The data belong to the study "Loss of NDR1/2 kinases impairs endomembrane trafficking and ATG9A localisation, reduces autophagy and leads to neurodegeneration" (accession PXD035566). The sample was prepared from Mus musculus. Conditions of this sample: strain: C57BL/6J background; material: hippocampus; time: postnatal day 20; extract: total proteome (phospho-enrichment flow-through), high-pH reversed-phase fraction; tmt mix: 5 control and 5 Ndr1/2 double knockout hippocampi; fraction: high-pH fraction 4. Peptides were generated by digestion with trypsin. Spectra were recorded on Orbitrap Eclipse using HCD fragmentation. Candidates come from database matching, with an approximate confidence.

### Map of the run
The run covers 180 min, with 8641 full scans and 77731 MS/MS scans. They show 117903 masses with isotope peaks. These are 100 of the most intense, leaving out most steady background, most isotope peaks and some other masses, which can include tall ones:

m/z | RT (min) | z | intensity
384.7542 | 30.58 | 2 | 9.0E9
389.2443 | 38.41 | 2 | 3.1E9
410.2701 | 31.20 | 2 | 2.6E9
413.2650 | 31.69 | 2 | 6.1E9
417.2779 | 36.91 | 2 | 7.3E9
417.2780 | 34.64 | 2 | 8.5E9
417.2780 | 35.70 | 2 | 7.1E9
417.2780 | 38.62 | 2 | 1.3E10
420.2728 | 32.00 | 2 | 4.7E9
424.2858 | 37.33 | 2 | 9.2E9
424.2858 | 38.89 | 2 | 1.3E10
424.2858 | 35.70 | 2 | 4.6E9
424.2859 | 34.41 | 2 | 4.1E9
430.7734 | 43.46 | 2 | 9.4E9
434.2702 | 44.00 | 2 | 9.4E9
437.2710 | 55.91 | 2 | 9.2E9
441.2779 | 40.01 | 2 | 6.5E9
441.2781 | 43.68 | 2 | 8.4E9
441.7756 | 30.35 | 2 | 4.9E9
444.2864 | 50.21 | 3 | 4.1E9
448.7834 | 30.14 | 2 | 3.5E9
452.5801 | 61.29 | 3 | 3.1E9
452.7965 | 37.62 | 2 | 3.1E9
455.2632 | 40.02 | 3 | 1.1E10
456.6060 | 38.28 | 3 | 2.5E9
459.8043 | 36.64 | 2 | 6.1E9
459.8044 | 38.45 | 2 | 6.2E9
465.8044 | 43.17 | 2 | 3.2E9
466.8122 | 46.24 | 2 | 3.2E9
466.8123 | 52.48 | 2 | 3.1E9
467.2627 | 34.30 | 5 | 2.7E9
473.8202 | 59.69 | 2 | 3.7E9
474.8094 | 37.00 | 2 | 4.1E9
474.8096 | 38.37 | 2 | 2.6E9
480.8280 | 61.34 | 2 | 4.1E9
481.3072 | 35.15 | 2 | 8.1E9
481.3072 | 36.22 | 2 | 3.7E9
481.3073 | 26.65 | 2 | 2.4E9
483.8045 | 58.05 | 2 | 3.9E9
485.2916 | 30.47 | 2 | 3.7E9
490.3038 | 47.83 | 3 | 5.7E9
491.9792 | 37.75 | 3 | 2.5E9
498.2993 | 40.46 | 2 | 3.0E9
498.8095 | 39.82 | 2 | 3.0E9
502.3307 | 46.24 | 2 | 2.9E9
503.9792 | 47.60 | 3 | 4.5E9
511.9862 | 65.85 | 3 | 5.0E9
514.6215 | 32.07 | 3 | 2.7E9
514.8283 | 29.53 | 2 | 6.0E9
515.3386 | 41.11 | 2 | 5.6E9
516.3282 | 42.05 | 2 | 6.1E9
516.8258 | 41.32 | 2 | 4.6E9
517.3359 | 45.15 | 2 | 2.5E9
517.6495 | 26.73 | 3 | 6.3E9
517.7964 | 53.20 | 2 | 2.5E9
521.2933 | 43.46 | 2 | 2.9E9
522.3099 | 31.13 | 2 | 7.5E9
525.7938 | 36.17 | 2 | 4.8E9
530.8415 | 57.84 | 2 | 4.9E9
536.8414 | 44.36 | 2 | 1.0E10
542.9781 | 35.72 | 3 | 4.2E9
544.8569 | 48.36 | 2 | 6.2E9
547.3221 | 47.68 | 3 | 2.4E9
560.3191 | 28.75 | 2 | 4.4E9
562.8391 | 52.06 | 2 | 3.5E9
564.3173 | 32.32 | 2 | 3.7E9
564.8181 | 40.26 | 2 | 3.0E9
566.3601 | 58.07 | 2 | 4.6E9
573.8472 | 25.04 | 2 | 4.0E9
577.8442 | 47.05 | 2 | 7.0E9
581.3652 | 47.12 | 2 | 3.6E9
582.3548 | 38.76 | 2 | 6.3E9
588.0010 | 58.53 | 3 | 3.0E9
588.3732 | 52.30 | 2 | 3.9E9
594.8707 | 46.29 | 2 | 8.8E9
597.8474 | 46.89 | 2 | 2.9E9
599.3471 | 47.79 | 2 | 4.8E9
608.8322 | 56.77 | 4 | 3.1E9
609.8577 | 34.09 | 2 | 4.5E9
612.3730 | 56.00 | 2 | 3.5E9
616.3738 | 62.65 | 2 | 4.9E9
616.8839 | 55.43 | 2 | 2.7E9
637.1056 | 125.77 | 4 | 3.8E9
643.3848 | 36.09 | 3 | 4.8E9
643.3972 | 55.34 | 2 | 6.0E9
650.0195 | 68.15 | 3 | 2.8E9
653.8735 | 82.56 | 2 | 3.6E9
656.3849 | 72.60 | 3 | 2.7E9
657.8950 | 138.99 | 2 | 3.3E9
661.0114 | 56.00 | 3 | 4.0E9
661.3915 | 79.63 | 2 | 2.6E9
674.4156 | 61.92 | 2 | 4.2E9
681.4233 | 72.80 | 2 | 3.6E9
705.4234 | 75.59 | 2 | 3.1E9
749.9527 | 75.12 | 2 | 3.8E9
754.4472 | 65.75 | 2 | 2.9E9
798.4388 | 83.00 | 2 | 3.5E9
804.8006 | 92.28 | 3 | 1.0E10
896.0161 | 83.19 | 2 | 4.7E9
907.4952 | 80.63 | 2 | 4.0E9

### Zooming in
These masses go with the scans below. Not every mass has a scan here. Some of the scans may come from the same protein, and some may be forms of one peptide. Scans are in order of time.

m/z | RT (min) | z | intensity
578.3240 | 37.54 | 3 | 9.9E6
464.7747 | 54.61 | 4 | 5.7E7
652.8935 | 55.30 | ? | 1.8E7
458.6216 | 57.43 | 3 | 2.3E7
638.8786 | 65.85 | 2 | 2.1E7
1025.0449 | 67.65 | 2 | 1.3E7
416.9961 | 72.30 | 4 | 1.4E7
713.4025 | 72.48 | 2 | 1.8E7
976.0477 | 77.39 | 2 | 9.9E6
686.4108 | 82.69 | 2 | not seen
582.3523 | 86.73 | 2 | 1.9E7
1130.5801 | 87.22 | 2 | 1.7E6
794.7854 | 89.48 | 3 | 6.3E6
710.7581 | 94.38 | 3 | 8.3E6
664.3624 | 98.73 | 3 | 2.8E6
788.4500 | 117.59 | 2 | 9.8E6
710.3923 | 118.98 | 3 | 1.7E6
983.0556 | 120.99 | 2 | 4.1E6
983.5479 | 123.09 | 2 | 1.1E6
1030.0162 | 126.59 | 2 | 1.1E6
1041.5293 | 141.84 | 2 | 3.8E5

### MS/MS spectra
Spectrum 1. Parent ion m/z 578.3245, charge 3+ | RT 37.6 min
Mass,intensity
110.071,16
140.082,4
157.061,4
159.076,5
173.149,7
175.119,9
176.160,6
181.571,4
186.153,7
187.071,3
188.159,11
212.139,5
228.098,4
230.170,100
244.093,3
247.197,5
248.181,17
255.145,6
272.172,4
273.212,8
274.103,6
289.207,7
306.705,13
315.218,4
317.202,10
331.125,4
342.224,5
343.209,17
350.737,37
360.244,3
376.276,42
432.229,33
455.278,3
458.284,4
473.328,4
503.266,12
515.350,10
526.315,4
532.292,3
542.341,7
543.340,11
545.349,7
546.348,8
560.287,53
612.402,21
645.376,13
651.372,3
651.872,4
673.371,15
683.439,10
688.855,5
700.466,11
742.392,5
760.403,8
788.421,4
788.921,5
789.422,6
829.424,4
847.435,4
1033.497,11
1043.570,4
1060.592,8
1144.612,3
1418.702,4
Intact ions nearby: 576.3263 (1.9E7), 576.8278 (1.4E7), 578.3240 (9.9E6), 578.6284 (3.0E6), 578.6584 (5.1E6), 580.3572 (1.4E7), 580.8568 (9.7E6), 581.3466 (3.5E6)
Rank 1: [TMT6plex]-SDAGISSADAPRK[TMT6plex]
How sure: 99%
Competing matches: n/a
Source protein: Leucine-rich repeat and immunoglobulin-like domain-containing nogo receptor-interacting protein 1 (Lingo1, Q9D1T0)
What each peak is:
159.076: SA internal
187.071: DA internal
230.170: cleaved tag
244.093: DAG internal
274.103: SAD internal
289.207: a1
306.705: y3-NH3++
315.218: y3++
317.202: b1
342.224: y4-NH3++
350.737: y4++
376.276: y1
432.229: b2
503.266: b3
515.350: y2-NH3
532.292: a4
560.287: b4
612.402: y3-NH3
645.376: a5
651.372: y11++
651.872: y11++ isotope
673.371: b5
683.439: y4-NH3
700.466: y4
742.392: b6-H2O
760.403: b6
829.424: b7-H2O
847.435: b7
1033.497: b9
1043.570: y8-NH3
1060.592: y8

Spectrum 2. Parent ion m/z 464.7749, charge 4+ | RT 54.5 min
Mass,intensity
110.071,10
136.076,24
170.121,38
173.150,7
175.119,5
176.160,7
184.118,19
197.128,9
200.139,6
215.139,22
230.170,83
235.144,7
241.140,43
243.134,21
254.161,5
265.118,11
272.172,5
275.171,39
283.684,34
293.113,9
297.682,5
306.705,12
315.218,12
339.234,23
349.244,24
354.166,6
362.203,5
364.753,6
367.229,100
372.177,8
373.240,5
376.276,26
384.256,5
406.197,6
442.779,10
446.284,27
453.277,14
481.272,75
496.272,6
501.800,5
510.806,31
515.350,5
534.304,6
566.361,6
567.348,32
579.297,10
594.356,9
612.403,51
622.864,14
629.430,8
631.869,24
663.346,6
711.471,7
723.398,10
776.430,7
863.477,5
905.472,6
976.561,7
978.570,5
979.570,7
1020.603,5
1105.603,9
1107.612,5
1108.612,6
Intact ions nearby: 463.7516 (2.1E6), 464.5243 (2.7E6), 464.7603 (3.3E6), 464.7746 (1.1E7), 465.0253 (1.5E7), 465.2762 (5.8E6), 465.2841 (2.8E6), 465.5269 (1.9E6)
Rank 1: [TMT6plex]-HNIEIEYVPRK[TMT6plex]
How sure: 99%
Competing matches: n/a
Source protein: Leucine-rich repeat and immunoglobulin-like domain-containing nogo receptor-interacting protein 1 (Lingo1, Q9D1T0)
What each peak is:
110.071: H immonium
136.076: Y immonium
184.118: b1++
197.128: VP internal
215.139: IE-CO internal
230.170: cleaved tag
241.140: b2++
243.134: IE internal
254.161: PR internal
265.118: EY-CO internal
293.113: EY internal
297.682: b3++
306.705: y3-NH3++
315.218: y3++
339.234: a1
354.166: EIE-H2O internal
362.203: b4++
364.753: y4++
367.229: b1
372.177: EIE internal
376.276: y1
406.197: IEY internal
446.284: y5++
453.277: a2
481.272: b2
501.800: y6-H2O++
510.806: y6++
515.350: y2-NH3
566.361: a3
567.348: y7++
594.356: b3
612.403: y3-NH3
622.864: y8-H2O++
629.430: y3
631.869: y8++
711.471: y4-NH3
723.398: b4
1020.603: y6

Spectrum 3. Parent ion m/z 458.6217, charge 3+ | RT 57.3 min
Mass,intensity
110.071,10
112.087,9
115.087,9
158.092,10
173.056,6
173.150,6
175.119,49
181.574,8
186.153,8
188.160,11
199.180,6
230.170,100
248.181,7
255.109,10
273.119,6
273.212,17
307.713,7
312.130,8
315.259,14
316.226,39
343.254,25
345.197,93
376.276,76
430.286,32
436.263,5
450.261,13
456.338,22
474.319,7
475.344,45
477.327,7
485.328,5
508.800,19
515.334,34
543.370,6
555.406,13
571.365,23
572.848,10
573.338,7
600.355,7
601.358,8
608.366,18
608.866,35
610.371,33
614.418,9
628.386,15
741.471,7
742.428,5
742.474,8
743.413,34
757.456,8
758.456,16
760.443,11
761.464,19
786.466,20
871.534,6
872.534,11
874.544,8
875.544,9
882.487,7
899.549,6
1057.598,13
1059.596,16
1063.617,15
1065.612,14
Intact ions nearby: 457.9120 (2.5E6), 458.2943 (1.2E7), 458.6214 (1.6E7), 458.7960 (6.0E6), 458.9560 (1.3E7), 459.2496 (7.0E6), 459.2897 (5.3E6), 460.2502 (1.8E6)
Rank 1: [TMT6plex]-DILGDRVK[TMT6plex]
How sure: 99%
Competing matches: n/a
Source protein: Amine oxidase [flavin-containing] B (Maob, Q8BW75)
What each peak is:
112.087: R-NH3 immonium
173.056: GD internal
230.170: cleaved tag
307.713: y3-NH3++
316.226: y3++
345.197: b1
376.276: y1
430.286: a2
450.261: b6++
475.344: y2
515.334: y7++
543.370: a3
571.365: b3
610.371: b4-H2O
614.418: y3-NH3
628.386: b4
743.413: b5
786.466: y5-NH3
882.487: b6-NH3
899.549: y6-NH3

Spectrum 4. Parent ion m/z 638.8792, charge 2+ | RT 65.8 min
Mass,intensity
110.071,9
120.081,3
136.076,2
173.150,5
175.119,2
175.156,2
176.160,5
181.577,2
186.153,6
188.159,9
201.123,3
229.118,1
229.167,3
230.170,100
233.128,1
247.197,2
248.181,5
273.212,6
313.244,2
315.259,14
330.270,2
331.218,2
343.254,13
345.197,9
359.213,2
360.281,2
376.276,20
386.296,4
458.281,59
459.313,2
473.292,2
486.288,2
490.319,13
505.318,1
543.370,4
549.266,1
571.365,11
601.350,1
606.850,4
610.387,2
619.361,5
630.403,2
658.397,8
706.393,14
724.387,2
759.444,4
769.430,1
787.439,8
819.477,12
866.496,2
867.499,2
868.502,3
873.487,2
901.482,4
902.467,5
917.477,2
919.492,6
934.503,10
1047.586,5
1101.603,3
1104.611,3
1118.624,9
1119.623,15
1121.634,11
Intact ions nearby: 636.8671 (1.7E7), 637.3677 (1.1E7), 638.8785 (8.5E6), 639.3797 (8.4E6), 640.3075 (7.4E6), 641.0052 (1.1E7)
Rank 1: [TMT6plex]-LDISENK[TMT6plex]
How sure: 80%
Competing matches: [TMT6plex]-LDLSENK[TMT6plex] [20%]
I/L variants: identical fragment masses.
Source protein: Leucine-rich repeat and immunoglobulin-like domain-containing nogo receptor-interacting protein 1 (Lingo1, Q9D1T0) (or a close relative)
What each peak is (best match):
201.123: IS internal
229.118: DI internal
230.170: cleaved tag
315.259: a1
343.254: b1
376.276: y1
458.281: b2
473.292: y2-NH3
490.319: y2
543.370: a3
571.365: b3
601.350: y3-H2O
619.361: y3
630.403: a4
658.397: b4
706.393: y4
759.444: a5
769.430: b5-H2O
787.439: b5
819.477: y5
873.487: a6
901.482: b6
917.477: y6-NH3
934.503: y6

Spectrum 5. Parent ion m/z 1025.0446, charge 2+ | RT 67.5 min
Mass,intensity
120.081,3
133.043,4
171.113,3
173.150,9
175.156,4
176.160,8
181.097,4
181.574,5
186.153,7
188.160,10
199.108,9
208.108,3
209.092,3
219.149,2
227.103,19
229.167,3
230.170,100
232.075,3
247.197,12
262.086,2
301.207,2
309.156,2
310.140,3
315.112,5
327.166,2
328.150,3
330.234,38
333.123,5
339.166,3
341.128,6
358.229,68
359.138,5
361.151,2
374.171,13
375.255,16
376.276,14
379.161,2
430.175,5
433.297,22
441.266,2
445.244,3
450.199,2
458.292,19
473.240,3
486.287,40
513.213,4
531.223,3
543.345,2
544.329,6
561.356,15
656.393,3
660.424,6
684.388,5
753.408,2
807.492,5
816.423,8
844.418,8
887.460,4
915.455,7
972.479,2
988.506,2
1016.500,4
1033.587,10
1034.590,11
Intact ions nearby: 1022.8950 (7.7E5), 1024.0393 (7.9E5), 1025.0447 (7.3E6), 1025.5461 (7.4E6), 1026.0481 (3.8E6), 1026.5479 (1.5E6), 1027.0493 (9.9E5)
Rank 1: [TMT6plex]-QQPTC[Carbamidomethyl]ATPEFVQGK[TMT6plex]
How sure: 99%
Competing matches: n/a
Source protein: Leucine-rich repeat and immunoglobulin-like domain-containing nogo receptor-interacting protein 1 (Lingo1, Q9D1T0)
What each peak is:
120.081: F immonium
133.043: C(cam) immonium
171.113: PT-CO internal
181.097: PT-H2O internal
199.108: PT internal
209.092: PE-H2O internal
227.103: PE internal
230.170: cleaved tag
232.075: C[Carbamidomethyl]A internal
262.086: TC[Carbamidomethyl] internal
309.156: QPT-H2O internal
310.140: TPE-H2O internal
315.112: TC[Carbamidomethyl]A-H2O internal
327.166: QPT internal
328.150: TPE internal
330.234: a1
333.123: TC[Carbamidomethyl]A internal
341.128: PTC[Carbamidomethyl]-H2O internal
358.229: b1
359.138: PTC[Carbamidomethyl] internal
374.171: PEF internal
376.276: y1
430.175: PTC[Carbamidomethyl]A internal
433.297: y2
458.292: a2
473.240: PEFV internal
486.287: b2
531.223: PTC[Carbamidomethyl]AT internal
543.345: y3-H2O
544.329: y3-NH3
561.356: y3
656.393: a4
660.424: y4
684.388: b4
807.492: y5
816.423: a5
844.418: b5
887.460: a6
915.455: b6
988.506: a7
1016.500: b7
1033.587: y7
1034.590: y7 isotope

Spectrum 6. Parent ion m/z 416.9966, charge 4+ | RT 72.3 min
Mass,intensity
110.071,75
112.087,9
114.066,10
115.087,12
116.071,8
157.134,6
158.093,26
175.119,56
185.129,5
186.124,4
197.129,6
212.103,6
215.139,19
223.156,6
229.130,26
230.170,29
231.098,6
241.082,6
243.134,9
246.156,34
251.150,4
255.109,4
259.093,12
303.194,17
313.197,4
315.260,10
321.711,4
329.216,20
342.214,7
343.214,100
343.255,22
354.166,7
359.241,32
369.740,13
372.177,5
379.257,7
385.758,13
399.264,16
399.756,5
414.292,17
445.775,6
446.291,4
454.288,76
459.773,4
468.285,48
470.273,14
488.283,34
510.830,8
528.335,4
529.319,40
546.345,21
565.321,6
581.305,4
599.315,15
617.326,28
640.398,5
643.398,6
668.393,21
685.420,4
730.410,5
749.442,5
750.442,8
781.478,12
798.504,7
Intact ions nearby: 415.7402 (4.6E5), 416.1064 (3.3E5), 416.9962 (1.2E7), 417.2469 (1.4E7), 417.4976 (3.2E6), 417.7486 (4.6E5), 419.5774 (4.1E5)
Rank 1: [TMT6plex]-LADRIHLEELAR
How sure: 99%
Competing matches: n/a
Source protein: Xaa-Pro dipeptidase (Pepd, Q11136)
What each peak is:
110.071: H immonium
112.087: R-NH3 immonium
157.134: LA-CO internal
158.093: y1-NH3
175.119: y1
185.129: LA internal
215.139: LE-CO internal
223.156: IH-CO internal
229.130: y2-NH3
230.170: cleaved tag
231.098: EE-CO internal
241.082: EE-H2O internal
243.134: LE internal
246.156: y2
251.150: IH internal
259.093: EE internal
315.260: a1
342.214: y3-NH3
343.214: b4++
343.255: b1
354.166: LEE-H2O internal
359.241: y3
372.177: LEE internal
399.756: b5++
414.292: b2
459.773: b6-NH3++
468.285: b6++
470.273: y4-H2O
488.283: y4
529.319: b3
599.315: y5-H2O
617.326: y5
668.393: b4-NH3
685.420: b4
730.410: y6
781.478: b5-NH3
798.504: b5

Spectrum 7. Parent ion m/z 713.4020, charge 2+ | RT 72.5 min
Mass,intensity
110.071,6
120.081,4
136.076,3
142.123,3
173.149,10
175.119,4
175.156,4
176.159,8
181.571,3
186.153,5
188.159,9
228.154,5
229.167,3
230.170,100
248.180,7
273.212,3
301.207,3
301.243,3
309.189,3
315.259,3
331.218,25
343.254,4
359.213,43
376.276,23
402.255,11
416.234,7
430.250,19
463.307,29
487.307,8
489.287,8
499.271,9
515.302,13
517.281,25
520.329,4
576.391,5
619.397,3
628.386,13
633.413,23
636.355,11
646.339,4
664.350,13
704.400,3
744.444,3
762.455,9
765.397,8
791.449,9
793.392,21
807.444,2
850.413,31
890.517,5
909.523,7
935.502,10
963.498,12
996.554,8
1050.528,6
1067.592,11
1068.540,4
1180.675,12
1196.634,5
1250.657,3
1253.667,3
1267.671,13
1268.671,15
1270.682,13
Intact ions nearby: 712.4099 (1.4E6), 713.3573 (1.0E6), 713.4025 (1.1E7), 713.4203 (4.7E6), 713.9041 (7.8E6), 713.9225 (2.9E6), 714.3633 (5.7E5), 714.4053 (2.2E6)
Rank 1: [TMT6plex]-EASFEGISK[TMT6plex]
How sure: 99%
Competing matches: n/a
Source protein: Xaa-Pro dipeptidase (Pepd, Q11136)
What each peak is:
120.081: F immonium
230.170: cleaved tag
331.218: a1
359.213: b1
376.276: y1
402.255: a2
430.250: b2
463.307: y2
489.287: a3
499.271: b3-H2O
517.281: b3
576.391: y3
633.413: y4
636.355: a4
646.339: b4-H2O
664.350: b4
704.400: p-H2O++
744.444: y5-H2O
762.455: y5
765.397: a5
793.392: b5
850.413: b6
909.523: y6
935.502: a7
963.498: b7
996.554: y7
1050.528: b8
1067.592: y8

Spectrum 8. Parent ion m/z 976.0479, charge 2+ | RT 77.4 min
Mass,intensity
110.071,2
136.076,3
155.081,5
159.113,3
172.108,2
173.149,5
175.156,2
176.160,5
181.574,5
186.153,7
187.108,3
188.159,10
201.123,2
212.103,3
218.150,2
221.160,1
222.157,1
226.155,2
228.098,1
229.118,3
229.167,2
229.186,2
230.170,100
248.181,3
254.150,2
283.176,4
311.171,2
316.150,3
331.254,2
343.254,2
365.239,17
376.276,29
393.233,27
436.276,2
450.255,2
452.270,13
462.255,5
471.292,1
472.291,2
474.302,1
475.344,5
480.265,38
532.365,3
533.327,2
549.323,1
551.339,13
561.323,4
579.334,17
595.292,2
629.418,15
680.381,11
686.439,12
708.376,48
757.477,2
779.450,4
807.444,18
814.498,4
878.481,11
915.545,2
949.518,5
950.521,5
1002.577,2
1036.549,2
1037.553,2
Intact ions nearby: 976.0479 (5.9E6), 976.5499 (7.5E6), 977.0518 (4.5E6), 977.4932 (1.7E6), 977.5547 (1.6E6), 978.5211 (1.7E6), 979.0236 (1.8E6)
Rank 1: [TMT6plex]-YSVEVAASTGAGPGVK[TMT6plex]
How sure: 99%
Competing matches: n/a
Source protein: Roundabout homolog 1 (Robo1, O89026)
What each peak is:
136.076: Y immonium
155.081: GP internal
159.113: SV-CO internal
187.108: SV internal
201.123: VE-CO internal
212.103: GPG internal
229.118: VE internal
230.170: cleaved tag
254.150: PGV internal
311.171: GPGV internal
316.150: SVE internal
365.239: a1
376.276: y1
393.233: b1
452.270: a2
462.255: b2-H2O
475.344: y2
480.265: b2
532.365: y3
551.339: a3
561.323: b3-H2O
579.334: b3
629.418: y4
680.381: a4
686.439: y5
708.376: b4
757.477: y6
779.450: a5
807.444: b5
814.498: y7
878.481: b6
915.545: y8
949.518: b7
950.521: b7 isotope
1002.577: y9
1036.549: b8

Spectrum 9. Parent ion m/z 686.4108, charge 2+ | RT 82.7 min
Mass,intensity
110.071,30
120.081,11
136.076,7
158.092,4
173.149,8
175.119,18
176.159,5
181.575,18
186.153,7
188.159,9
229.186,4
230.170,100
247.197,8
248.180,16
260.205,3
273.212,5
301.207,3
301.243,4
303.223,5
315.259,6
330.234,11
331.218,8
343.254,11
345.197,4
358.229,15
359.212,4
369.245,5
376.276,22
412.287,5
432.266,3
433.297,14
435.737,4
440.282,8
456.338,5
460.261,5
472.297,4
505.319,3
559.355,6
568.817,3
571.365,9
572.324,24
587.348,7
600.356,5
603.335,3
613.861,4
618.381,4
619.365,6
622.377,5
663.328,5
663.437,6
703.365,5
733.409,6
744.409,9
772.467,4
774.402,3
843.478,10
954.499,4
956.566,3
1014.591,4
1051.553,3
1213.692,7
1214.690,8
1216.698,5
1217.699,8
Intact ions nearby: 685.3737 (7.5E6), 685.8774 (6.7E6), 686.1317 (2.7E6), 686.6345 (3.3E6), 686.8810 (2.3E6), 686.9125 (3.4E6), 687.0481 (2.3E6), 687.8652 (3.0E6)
Rank 1: [TMT6plex]-QLESGVLQIR
How sure: 90%
Competing matches: n/a
Source protein: Roundabout homolog 1 (Robo1, O89026)
What each peak is:
158.092: y1-NH3
175.119: y1
230.170: cleaved tag
330.234: a1
358.229: b1
600.356: b3
744.409: b5
772.467: y7
843.478: b6
956.566: b7
1014.591: y9

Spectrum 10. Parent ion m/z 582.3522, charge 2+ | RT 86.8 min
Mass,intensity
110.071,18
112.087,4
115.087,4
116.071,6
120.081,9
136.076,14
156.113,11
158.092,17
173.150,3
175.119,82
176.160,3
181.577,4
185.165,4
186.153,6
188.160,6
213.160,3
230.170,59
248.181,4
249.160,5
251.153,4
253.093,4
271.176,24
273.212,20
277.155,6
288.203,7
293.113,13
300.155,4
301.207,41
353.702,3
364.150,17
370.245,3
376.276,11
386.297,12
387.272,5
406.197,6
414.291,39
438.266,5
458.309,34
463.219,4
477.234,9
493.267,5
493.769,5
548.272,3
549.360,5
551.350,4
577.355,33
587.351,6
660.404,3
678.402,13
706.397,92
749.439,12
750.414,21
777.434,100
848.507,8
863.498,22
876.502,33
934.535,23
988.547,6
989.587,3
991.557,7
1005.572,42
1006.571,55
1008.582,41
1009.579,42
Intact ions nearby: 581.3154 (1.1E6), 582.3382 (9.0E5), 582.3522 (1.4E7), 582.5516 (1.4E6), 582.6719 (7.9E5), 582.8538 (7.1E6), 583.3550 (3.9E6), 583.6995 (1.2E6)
Rank 1: [TMT6plex]-AIYEAVLR
How sure: 99%
Competing matches: n/a
Source protein: Xaa-Pro dipeptidase (Pepd, Q11136)
What each peak is:
112.087: R-NH3 immonium
136.076: Y immonium
158.092: y1-NH3
175.119: y1
185.165: VL-CO internal
213.160: VL internal
230.170: cleaved tag
249.160: IY-CO internal
271.176: y2-NH3
273.212: a1
277.155: IY internal
288.203: y2
293.113: YE internal
300.155: EAV internal
301.207: b1
364.150: YEA internal
370.245: y3-NH3
386.297: a2
387.272: y3
406.197: IYE internal
414.291: b2
458.309: y4
463.219: YEAV internal
477.234: IYEA internal
549.360: a3
577.355: b3
587.351: y5
678.402: a4
706.397: b4
749.439: a5
750.414: y6
777.434: b5
848.507: a6
863.498: y7
876.502: b6
989.587: b7

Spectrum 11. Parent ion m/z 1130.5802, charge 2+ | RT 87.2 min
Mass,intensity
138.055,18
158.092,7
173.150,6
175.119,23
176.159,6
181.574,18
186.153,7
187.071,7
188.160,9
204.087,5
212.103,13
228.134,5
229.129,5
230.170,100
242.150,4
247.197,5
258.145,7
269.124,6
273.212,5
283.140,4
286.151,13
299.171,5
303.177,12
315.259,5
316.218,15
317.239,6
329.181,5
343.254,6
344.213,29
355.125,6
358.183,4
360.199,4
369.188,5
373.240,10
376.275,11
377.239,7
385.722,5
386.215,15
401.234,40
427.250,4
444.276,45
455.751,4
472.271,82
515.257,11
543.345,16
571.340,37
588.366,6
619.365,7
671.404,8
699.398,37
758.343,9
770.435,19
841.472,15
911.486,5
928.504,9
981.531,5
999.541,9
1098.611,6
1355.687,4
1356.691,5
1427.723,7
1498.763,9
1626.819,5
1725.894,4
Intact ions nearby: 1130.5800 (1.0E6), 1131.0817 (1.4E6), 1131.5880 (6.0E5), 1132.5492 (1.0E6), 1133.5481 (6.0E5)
Rank 1: [TMT6plex]-NGAVQAASAVVLQGGEEM[Oxidation]QR
How sure: 99%
Competing matches: n/a
Source protein: Xaa-Pro dipeptidase (Pepd, Q11136)
What each peak is:
158.092: y1-NH3
175.119: y1
187.071: GE internal
228.134: VQ internal
230.170: cleaved tag
242.150: LQ internal
258.145: SAV internal
286.151: y2-NH3
299.171: AVQ internal
303.177: y2
316.218: a1
329.181: ASAV internal
344.213: b1
373.240: a2
386.215: y3-CH4SO
401.234: b2
444.276: a3
472.271: b3
515.257: y4-CH4SO
543.345: a4
571.340: b4
671.404: a5
699.398: b5
758.343: y7-CH4SO
770.435: b6
841.472: b7
911.486: b8-NH3
928.504: b8
981.531: b9-H2O
999.541: b9
1098.611: b10
1355.687: y13-CH4SO
1356.691: y13-CH4SO isotope

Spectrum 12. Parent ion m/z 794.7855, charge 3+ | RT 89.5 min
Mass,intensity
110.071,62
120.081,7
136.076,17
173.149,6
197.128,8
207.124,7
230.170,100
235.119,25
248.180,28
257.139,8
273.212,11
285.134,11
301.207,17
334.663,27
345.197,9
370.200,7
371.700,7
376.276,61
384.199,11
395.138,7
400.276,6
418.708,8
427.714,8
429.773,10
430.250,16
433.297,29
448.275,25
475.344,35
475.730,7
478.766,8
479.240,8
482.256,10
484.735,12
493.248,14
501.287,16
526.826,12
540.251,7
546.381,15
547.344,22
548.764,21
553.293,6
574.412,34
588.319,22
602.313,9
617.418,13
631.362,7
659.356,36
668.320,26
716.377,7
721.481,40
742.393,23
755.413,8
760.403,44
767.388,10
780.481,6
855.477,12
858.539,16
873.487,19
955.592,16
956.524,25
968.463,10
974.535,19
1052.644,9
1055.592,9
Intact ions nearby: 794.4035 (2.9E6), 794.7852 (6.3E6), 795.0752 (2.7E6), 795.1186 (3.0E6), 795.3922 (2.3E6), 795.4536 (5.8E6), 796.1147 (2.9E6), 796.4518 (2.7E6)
Rank 1: [TMT6plex]-AEASATLTVQEPPHFVVK[TMT6plex]
How sure: 99%
Competing matches: n/a
Source protein: Roundabout homolog 1 (Robo1, O89026)
What each peak is:
110.071: H immonium
120.081: F immonium
207.124: PH-CO internal
230.170: cleaved tag
235.119: PH internal
257.139: HF-CO internal
273.212: a1
285.134: HF internal
301.207: b1
376.276: y1
429.773: y5++
430.250: b2
475.344: y2
479.240: PPHF internal
501.287: b3
526.826: y7++
574.412: y3
588.319: b4
631.362: a5
659.356: b5
721.481: y4
742.393: b6-H2O
760.403: b6
855.477: b7-H2O
858.539: y5
873.487: b7
955.592: y6
956.524: b8-H2O
974.535: b8
1052.644: y7
1055.592: b9-H2O

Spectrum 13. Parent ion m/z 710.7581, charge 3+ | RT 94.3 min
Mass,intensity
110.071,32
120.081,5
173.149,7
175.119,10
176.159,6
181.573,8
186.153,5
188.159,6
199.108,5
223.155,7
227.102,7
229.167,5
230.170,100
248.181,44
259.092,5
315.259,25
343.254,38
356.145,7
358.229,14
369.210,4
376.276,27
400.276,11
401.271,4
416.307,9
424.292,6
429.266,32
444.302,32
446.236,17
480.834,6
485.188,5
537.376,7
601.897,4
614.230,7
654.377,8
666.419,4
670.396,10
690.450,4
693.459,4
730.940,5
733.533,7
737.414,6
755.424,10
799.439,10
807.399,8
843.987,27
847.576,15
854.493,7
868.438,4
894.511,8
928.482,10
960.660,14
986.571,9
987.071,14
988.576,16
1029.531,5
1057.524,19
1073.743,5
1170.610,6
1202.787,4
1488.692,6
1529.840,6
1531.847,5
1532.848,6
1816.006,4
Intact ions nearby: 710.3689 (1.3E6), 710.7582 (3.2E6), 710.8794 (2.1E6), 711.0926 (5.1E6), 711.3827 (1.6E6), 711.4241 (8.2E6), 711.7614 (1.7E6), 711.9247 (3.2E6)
Rank 1: [TMT6plex]-LTPEEEEILNK[TMT6plex]K[TMT6plex]
How sure: 99%
Competing matches: n/a
Source protein: Small ribosomal subunit protein eS8 (Rps8, P62242)
What each peak is:
230.170: cleaved tag
315.259: a1
343.254: b1
356.145: PEE internal
376.276: y1
416.307: a2
424.292: y3++
444.302: b2
480.834: y4++
485.188: PEEE internal
537.376: y5++
601.897: y6++
614.230: PEEEE internal
666.419: y7++
670.396: b4
730.940: y8++
733.533: y2
799.439: b5
843.987: y10++
847.576: y3
894.511: y11++
928.482: b6
960.660: y4
1029.531: a7
1057.524: b7
1073.743: y5
1170.610: b8
1202.787: y6

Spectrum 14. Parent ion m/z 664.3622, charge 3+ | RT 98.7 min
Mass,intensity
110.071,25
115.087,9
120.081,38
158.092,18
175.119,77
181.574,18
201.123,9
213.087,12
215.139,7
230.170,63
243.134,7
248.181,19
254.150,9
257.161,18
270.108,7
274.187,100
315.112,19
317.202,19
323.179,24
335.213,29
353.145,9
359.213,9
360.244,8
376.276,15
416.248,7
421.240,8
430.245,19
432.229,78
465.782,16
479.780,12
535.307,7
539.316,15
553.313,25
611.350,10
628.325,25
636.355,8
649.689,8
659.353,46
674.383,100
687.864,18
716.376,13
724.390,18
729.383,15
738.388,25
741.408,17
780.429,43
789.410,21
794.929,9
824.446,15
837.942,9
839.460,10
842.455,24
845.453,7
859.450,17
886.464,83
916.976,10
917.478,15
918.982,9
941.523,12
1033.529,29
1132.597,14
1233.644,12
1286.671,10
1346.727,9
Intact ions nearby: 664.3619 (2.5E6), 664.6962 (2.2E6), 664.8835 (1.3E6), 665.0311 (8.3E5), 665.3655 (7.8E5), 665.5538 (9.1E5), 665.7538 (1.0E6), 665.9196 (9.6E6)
Rank 1: [TMT6plex]-SN[Deamidated]GRLTVFPDGTLEVR
How sure: 99%
Competing matches: n/a
Source protein: Leucine-rich repeat and immunoglobulin-like domain-containing nogo receptor-interacting protein 1 (Lingo1, Q9D1T0)
What each peak is:
120.081: F immonium
158.092: y1-NH3
175.119: y1
201.123: TV internal
213.087: PD internal
215.139: LT internal
230.170: cleaved tag
243.134: LE internal
257.161: y2-NH3
270.108: PDG internal
274.187: y2
317.202: b1
323.179: b4++
421.240: b6-H2O++
430.245: b6++
432.229: b2
479.780: b7++
553.313: b8++
628.325: b4-NH3
659.353: b10++
674.383: y6
687.864: b11++
729.383: b12-H2O++
738.388: b12++
741.408: b5-NH3
780.429: y14++
789.410: y7
794.929: b13++
837.942: y15++
842.455: b6-NH3
859.450: b14++
886.464: y8
941.523: b7-NH3
1033.529: y9
1132.597: y10
1233.644: y11
1346.727: y12

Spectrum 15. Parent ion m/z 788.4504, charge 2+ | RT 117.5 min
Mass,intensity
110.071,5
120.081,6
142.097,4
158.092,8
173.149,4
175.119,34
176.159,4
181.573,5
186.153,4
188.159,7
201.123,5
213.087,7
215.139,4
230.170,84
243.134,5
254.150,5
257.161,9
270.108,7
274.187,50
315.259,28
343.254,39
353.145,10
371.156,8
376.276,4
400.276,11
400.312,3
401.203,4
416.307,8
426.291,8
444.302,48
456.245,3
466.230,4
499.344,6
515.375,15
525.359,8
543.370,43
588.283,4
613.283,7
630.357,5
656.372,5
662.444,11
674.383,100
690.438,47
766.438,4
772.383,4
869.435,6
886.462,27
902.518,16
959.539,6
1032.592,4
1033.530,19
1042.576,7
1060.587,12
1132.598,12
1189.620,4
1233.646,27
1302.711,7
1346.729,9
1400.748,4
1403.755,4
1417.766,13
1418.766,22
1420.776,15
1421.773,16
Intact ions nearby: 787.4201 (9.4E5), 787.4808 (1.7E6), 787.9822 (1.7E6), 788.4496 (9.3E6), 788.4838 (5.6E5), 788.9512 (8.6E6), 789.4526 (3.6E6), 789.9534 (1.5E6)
Relative to scan 14, this peptide measures about 415.18 Da lighter. Recurring here: scan 14's y1, y2, y6, y8, y9, y10 and y11.
Rank 1: [TMT6plex]-LTVFPDGTLEVR
How sure: 99%
Competing matches: n/a
Source protein: Leucine-rich repeat and immunoglobulin-like domain-containing nogo receptor-interacting protein 1 (Lingo1, Q9D1T0)
What each peak is:
120.081: F immonium
158.092: y1-NH3
175.119: y1
201.123: TV internal
213.087: PD internal
215.139: TL internal
230.170: cleaved tag
243.134: LE internal
257.161: y2-NH3
270.108: PDG internal
274.187: y2
315.259: a1
343.254: b1
371.156: PDGT internal
401.203: GTLE internal
416.307: a2
426.291: b2-H2O
444.302: b2
515.375: a3
525.359: b3-H2O
543.370: b3
613.283: PDGTLE internal
656.372: y6-H2O
662.444: a4
674.383: y6
690.438: b4
772.383: y7-NH3
869.435: y8-NH3
886.462: y8
902.518: b6
959.539: b7
1032.592: a8
1033.530: y9
1042.576: b8-H2O
1060.587: b8
1132.598: y10
1233.646: y11
1302.711: b10

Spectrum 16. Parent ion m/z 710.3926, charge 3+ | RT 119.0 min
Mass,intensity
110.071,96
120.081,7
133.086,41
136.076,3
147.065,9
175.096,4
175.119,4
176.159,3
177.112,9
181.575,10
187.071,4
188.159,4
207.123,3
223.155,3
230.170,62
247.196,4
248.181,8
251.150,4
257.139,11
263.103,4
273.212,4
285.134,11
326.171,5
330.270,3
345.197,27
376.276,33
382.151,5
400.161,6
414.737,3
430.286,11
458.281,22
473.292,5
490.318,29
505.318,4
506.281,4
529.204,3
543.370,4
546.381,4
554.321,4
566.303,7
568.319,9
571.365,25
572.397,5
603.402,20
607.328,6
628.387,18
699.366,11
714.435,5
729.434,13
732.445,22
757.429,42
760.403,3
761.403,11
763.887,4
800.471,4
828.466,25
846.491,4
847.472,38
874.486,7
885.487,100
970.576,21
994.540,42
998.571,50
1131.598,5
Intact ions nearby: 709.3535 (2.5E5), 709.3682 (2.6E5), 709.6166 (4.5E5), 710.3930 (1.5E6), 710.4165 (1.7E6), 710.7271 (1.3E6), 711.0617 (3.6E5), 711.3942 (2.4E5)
Rank 1: [TMT6plex]-DILGEAGLHFDELNK[TMT6plex]
How sure: 99%
Competing matches: n/a
Source protein: Intraflagellar transport protein 20 homolog (Ift20, Q61025)
What each peak is:
110.071: H immonium
120.081: F immonium
187.071: GE internal
223.155: LH-CO internal
230.170: cleaved tag
251.150: LH internal
257.139: HF-CO internal
263.103: FD internal
285.134: HF internal
345.197: b1
376.276: y1
400.161: HFD internal
430.286: a2
458.281: b2
473.292: y2-NH3
490.318: y2
529.204: HFDE internal
543.370: a3
566.303: y7++
568.319: b9++
571.365: b3
603.402: y3
628.387: b4
699.366: b11++
714.435: y4-H2O
729.434: a5
732.445: y4
757.429: b5
763.887: b12++
800.471: a6
828.466: b6
847.472: y5
885.487: b7
970.576: a8
994.540: y6
998.571: b8
1131.598: y7

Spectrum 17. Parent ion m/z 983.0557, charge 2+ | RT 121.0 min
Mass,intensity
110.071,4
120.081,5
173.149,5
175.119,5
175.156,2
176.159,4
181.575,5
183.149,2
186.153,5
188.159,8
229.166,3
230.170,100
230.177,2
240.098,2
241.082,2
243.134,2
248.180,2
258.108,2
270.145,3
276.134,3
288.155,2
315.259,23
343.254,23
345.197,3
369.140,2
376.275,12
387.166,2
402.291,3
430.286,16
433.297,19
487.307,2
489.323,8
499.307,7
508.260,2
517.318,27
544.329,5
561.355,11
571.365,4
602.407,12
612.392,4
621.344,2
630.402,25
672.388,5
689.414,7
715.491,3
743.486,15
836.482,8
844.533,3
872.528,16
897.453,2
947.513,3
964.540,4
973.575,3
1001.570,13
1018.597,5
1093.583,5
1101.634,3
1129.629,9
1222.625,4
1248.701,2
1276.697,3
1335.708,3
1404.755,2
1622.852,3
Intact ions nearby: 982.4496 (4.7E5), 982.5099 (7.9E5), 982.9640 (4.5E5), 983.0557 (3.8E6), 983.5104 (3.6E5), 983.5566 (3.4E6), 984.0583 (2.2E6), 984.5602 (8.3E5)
Rank 1: [TMT6plex]-ISSLLEEQFQQGK[TMT6plex]
How sure: 99%
Competing matches: n/a
Source protein: Small ribosomal subunit protein eS8 (Rps8, P62242)
What each peak is:
120.081: F immonium
230.170: cleaved tag
240.098: EQ-H2O internal
243.134: LE internal
258.108: EQ internal
270.145: SSL-H2O internal
276.134: QF internal
288.155: SSL internal
315.259: a1
343.254: b1
376.275: y1
402.291: a2
430.286: b2
433.297: y2
489.323: a3
499.307: b3-H2O
517.318: b3
544.329: y3-NH3
561.355: y3
602.407: a4
612.392: b4-H2O
630.402: b4
672.388: y4-NH3
689.414: y4
715.491: a5
743.486: b5
836.482: y5
844.533: a6
872.528: b6
947.513: y6-NH3
964.540: y6
973.575: a7
1001.570: b7
1093.583: y7
1101.634: a8
1129.629: b8
1222.625: y8
1248.701: a9
1276.697: b9
1335.708: y9
1404.755: b10
1622.852: y12

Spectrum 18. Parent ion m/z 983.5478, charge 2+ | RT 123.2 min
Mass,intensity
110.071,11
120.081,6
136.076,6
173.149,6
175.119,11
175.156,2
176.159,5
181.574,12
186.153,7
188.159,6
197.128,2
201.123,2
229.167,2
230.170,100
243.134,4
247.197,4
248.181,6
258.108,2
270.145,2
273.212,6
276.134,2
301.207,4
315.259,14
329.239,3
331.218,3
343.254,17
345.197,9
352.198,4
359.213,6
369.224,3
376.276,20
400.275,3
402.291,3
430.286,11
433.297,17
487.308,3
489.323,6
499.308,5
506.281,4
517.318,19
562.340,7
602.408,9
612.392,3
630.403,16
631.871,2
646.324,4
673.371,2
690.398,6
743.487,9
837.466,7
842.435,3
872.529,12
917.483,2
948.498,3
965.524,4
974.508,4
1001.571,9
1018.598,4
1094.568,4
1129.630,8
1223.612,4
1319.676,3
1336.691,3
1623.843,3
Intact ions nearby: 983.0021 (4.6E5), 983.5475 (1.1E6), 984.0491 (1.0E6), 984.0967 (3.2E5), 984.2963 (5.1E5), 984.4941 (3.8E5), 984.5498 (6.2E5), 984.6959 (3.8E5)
Against scan 17, this peptide measures about 0.98 Da heavier. The peaks in common include scan 17's b3, b4, b5, b6, b7, b8, y1 and y2. Moved by the same mass: that scan's y3 to 562.340, y4 to 690.398, y5 to 837.466, y6 to 965.524, y7 to 1094.568.
Rank 1: [TMT6plex]-ISSLLEEQFQQ[Deamidated]GK[TMT6plex]
How sure: 99%
Competing matches: n/a
Source protein: Small ribosomal subunit protein eS8 (Rps8, P62242)
What each peak is:
120.081: F immonium
201.123: SL internal
230.170: cleaved tag
243.134: LE internal
258.108: EQ internal
276.134: QF internal
315.259: a1
343.254: b1
376.276: y1
402.291: a2
430.286: b2
433.297: y2
489.323: a3
499.308: b3-H2O
517.318: b3
562.340: y3
602.408: a4
612.392: b4-H2O
630.403: b4
673.371: y4-NH3
690.398: y4
743.487: b5
837.466: y5
872.529: b6
948.498: y6-NH3
965.524: y6
1001.571: b7
1094.568: y7
1129.630: b8
1223.612: y8
1319.676: y9-NH3
1336.691: y9
1623.843: y12

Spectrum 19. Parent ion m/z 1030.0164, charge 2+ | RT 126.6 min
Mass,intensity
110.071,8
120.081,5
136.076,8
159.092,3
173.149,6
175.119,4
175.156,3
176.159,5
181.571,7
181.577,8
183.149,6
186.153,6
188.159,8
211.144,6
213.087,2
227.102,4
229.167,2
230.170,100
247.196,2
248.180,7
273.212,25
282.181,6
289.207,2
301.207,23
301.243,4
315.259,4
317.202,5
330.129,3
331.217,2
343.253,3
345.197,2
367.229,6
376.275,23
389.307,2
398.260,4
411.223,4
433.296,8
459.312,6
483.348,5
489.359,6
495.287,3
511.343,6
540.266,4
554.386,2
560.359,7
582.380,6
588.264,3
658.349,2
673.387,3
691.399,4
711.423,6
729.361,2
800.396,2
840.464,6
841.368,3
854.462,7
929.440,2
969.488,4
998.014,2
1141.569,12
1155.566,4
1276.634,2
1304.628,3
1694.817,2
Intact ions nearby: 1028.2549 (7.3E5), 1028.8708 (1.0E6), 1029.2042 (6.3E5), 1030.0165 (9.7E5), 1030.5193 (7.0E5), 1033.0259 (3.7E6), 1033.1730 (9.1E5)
Rank 1: [TMT6plex]-APLAEEWDYM[Oxidation]TMK[TMT6plex]
How sure: 65%
Competing matches: [TMT6plex]-APLAEEWDYMTM[Oxidation]K[TMT6plex] [35%]
The peaks do not settle the modification site.
Source protein: Amine oxidase [flavin-containing] B (Maob, Q8BW75)
What each peak is (best match):
136.076: Y immonium
159.092: W immonium
230.170: cleaved tag
273.212: a1
282.181: PLA internal
301.207: b1
330.129: AEE internal
376.275: y1
398.260: b2
411.223: PLAE internal
483.348: a3
511.343: b3
540.266: PLAEE internal
554.386: a4
582.380: b4
691.399: y4-CH4SO
711.423: b5
840.464: b6
854.462: y5-CH4SO
969.488: y6-CH4SO
998.014: p-CH4SO++
1141.569: b8
1155.566: y7-CH4SO
1276.634: a9
1304.628: b9
1694.817: y12-CH4SO

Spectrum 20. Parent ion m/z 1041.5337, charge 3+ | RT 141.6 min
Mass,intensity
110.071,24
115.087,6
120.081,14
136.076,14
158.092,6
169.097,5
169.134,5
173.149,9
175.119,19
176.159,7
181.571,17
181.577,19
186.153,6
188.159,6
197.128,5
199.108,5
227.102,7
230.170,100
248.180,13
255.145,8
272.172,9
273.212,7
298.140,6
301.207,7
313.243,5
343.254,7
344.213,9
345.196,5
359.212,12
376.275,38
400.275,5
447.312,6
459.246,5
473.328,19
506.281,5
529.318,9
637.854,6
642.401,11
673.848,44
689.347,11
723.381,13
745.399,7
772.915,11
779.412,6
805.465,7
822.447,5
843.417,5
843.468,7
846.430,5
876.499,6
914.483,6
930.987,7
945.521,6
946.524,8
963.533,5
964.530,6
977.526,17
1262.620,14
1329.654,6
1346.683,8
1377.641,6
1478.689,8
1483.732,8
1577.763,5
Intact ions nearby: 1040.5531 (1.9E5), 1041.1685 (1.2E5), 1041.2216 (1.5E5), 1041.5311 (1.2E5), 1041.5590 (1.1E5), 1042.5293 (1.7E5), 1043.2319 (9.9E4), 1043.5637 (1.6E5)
Rank 1: [TMT6plex]-NFGGVRIEEDVVVTDSGMELLTC[Carbamidomethyl]VPR selected as M+1
How sure: 90%
Competing matches: n/a
Source protein: Xaa-Pro dipeptidase (Pepd, Q11136)
What each peak is:
120.081: F immonium
158.092: y1-NH3
175.119: y1
230.170: cleaved tag
255.145: y2-NH3
272.172: y2
344.213: b1
673.848: b10++
723.381: b11++
745.399: y6
772.915: b12++
822.447: b13++
843.468: b6-NH3
1262.620: y11
1329.654: b10-NH3
1346.683: b10
1377.641: y12
1478.689: y13
1577.763: y14

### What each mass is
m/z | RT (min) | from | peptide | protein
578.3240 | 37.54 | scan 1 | [TMT6plex]-SDAGISSADAPRK[TMT6plex] | Lingo1
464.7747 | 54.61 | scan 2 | [TMT6plex]-HNIEIEYVPRK[TMT6plex] | Lingo1
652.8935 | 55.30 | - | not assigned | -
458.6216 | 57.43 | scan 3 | [TMT6plex]-DILGDRVK[TMT6plex] | Maob
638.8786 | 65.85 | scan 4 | [TMT6plex]-LDISENK[TMT6plex] (I or L uncertain) | Lingo1 (or a close relative)
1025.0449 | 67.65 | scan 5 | [TMT6plex]-QQPTC[Carbamidomethyl]ATPEFVQGK[TMT6plex] | Lingo1
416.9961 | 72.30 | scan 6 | [TMT6plex]-LADRIHLEELAR | Pepd
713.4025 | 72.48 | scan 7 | [TMT6plex]-EASFEGISK[TMT6plex] | Pepd
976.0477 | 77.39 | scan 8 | [TMT6plex]-YSVEVAASTGAGPGVK[TMT6plex] | Robo1
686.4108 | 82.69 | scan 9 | [TMT6plex]-QLESGVLQIR | Robo1
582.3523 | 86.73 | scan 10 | [TMT6plex]-AIYEAVLR | Pepd
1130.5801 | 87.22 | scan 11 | [TMT6plex]-NGAVQAASAVVLQGGEEM[Oxidation]QR | Pepd
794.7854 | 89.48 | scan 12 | [TMT6plex]-AEASATLTVQEPPHFVVK[TMT6plex] | Robo1
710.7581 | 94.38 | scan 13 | [TMT6plex]-LTPEEEEILNK[TMT6plex]K[TMT6plex] | Rps8
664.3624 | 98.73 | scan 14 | [TMT6plex]-SN[Deamidated]GRLTVFPDGTLEVR | Lingo1
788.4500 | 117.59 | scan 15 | [TMT6plex]-LTVFPDGTLEVR | Lingo1
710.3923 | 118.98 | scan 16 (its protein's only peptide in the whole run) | [TMT6plex]-DILGEAGLHFDELNK[TMT6plex] | Ift20 (rests on one peptide)
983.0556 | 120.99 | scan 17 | [TMT6plex]-ISSLLEEQFQQGK[TMT6plex] | Rps8
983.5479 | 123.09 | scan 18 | [TMT6plex]-ISSLLEEQFQQ[Deamidated]GK[TMT6plex] | Rps8
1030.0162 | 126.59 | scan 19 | [TMT6plex]-APLAEEWDYM[Oxidation]TMK[TMT6plex] (site uncertain) | Maob
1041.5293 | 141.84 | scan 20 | [TMT6plex]-NFGGVRIEEDVVVTDSGMELLTC[Carbamidomethyl]VPR selected as M+1 | Pepd

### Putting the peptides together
- Scans 1, 2, 4, 5, 14 and 15: 6 peptides of Leucine-rich repeat and immunoglobulin-like domain-containing nogo receptor-interacting protein 1 (Lingo1, Q9D1T0). These scans cover residues 142-148, 386-399, 464-479 and 585-608 of its 614 residues. 1 of the peptides could also come from a close relative.
- Scans 3 and 19: 2 peptides of Amine oxidase [flavin-containing] B (Maob, Q8BW75). These scans cover residues 137-149 and 223-230 of its 520 residues.
- Scans 6, 7, 10, 11 and 20: 5 peptides of Xaa-Pro dipeptidase (Pepd, Q11136). These scans cover residues 37-56, 160-168, 304-311, 332-343 and 445-470 of its 493 residues.
- Scans 8, 9 and 12: 3 peptides of Roundabout homolog 1 (Robo1, O89026). These scans cover residues 300-317, 465-474 and 809-824 of its 1612 residues.
- Scans 13, 17 and 18: 2 peptides of Small ribosomal subunit protein eS8 (Rps8, P62242). These scans cover residues 129-140 and 158-170 of its 208 residues.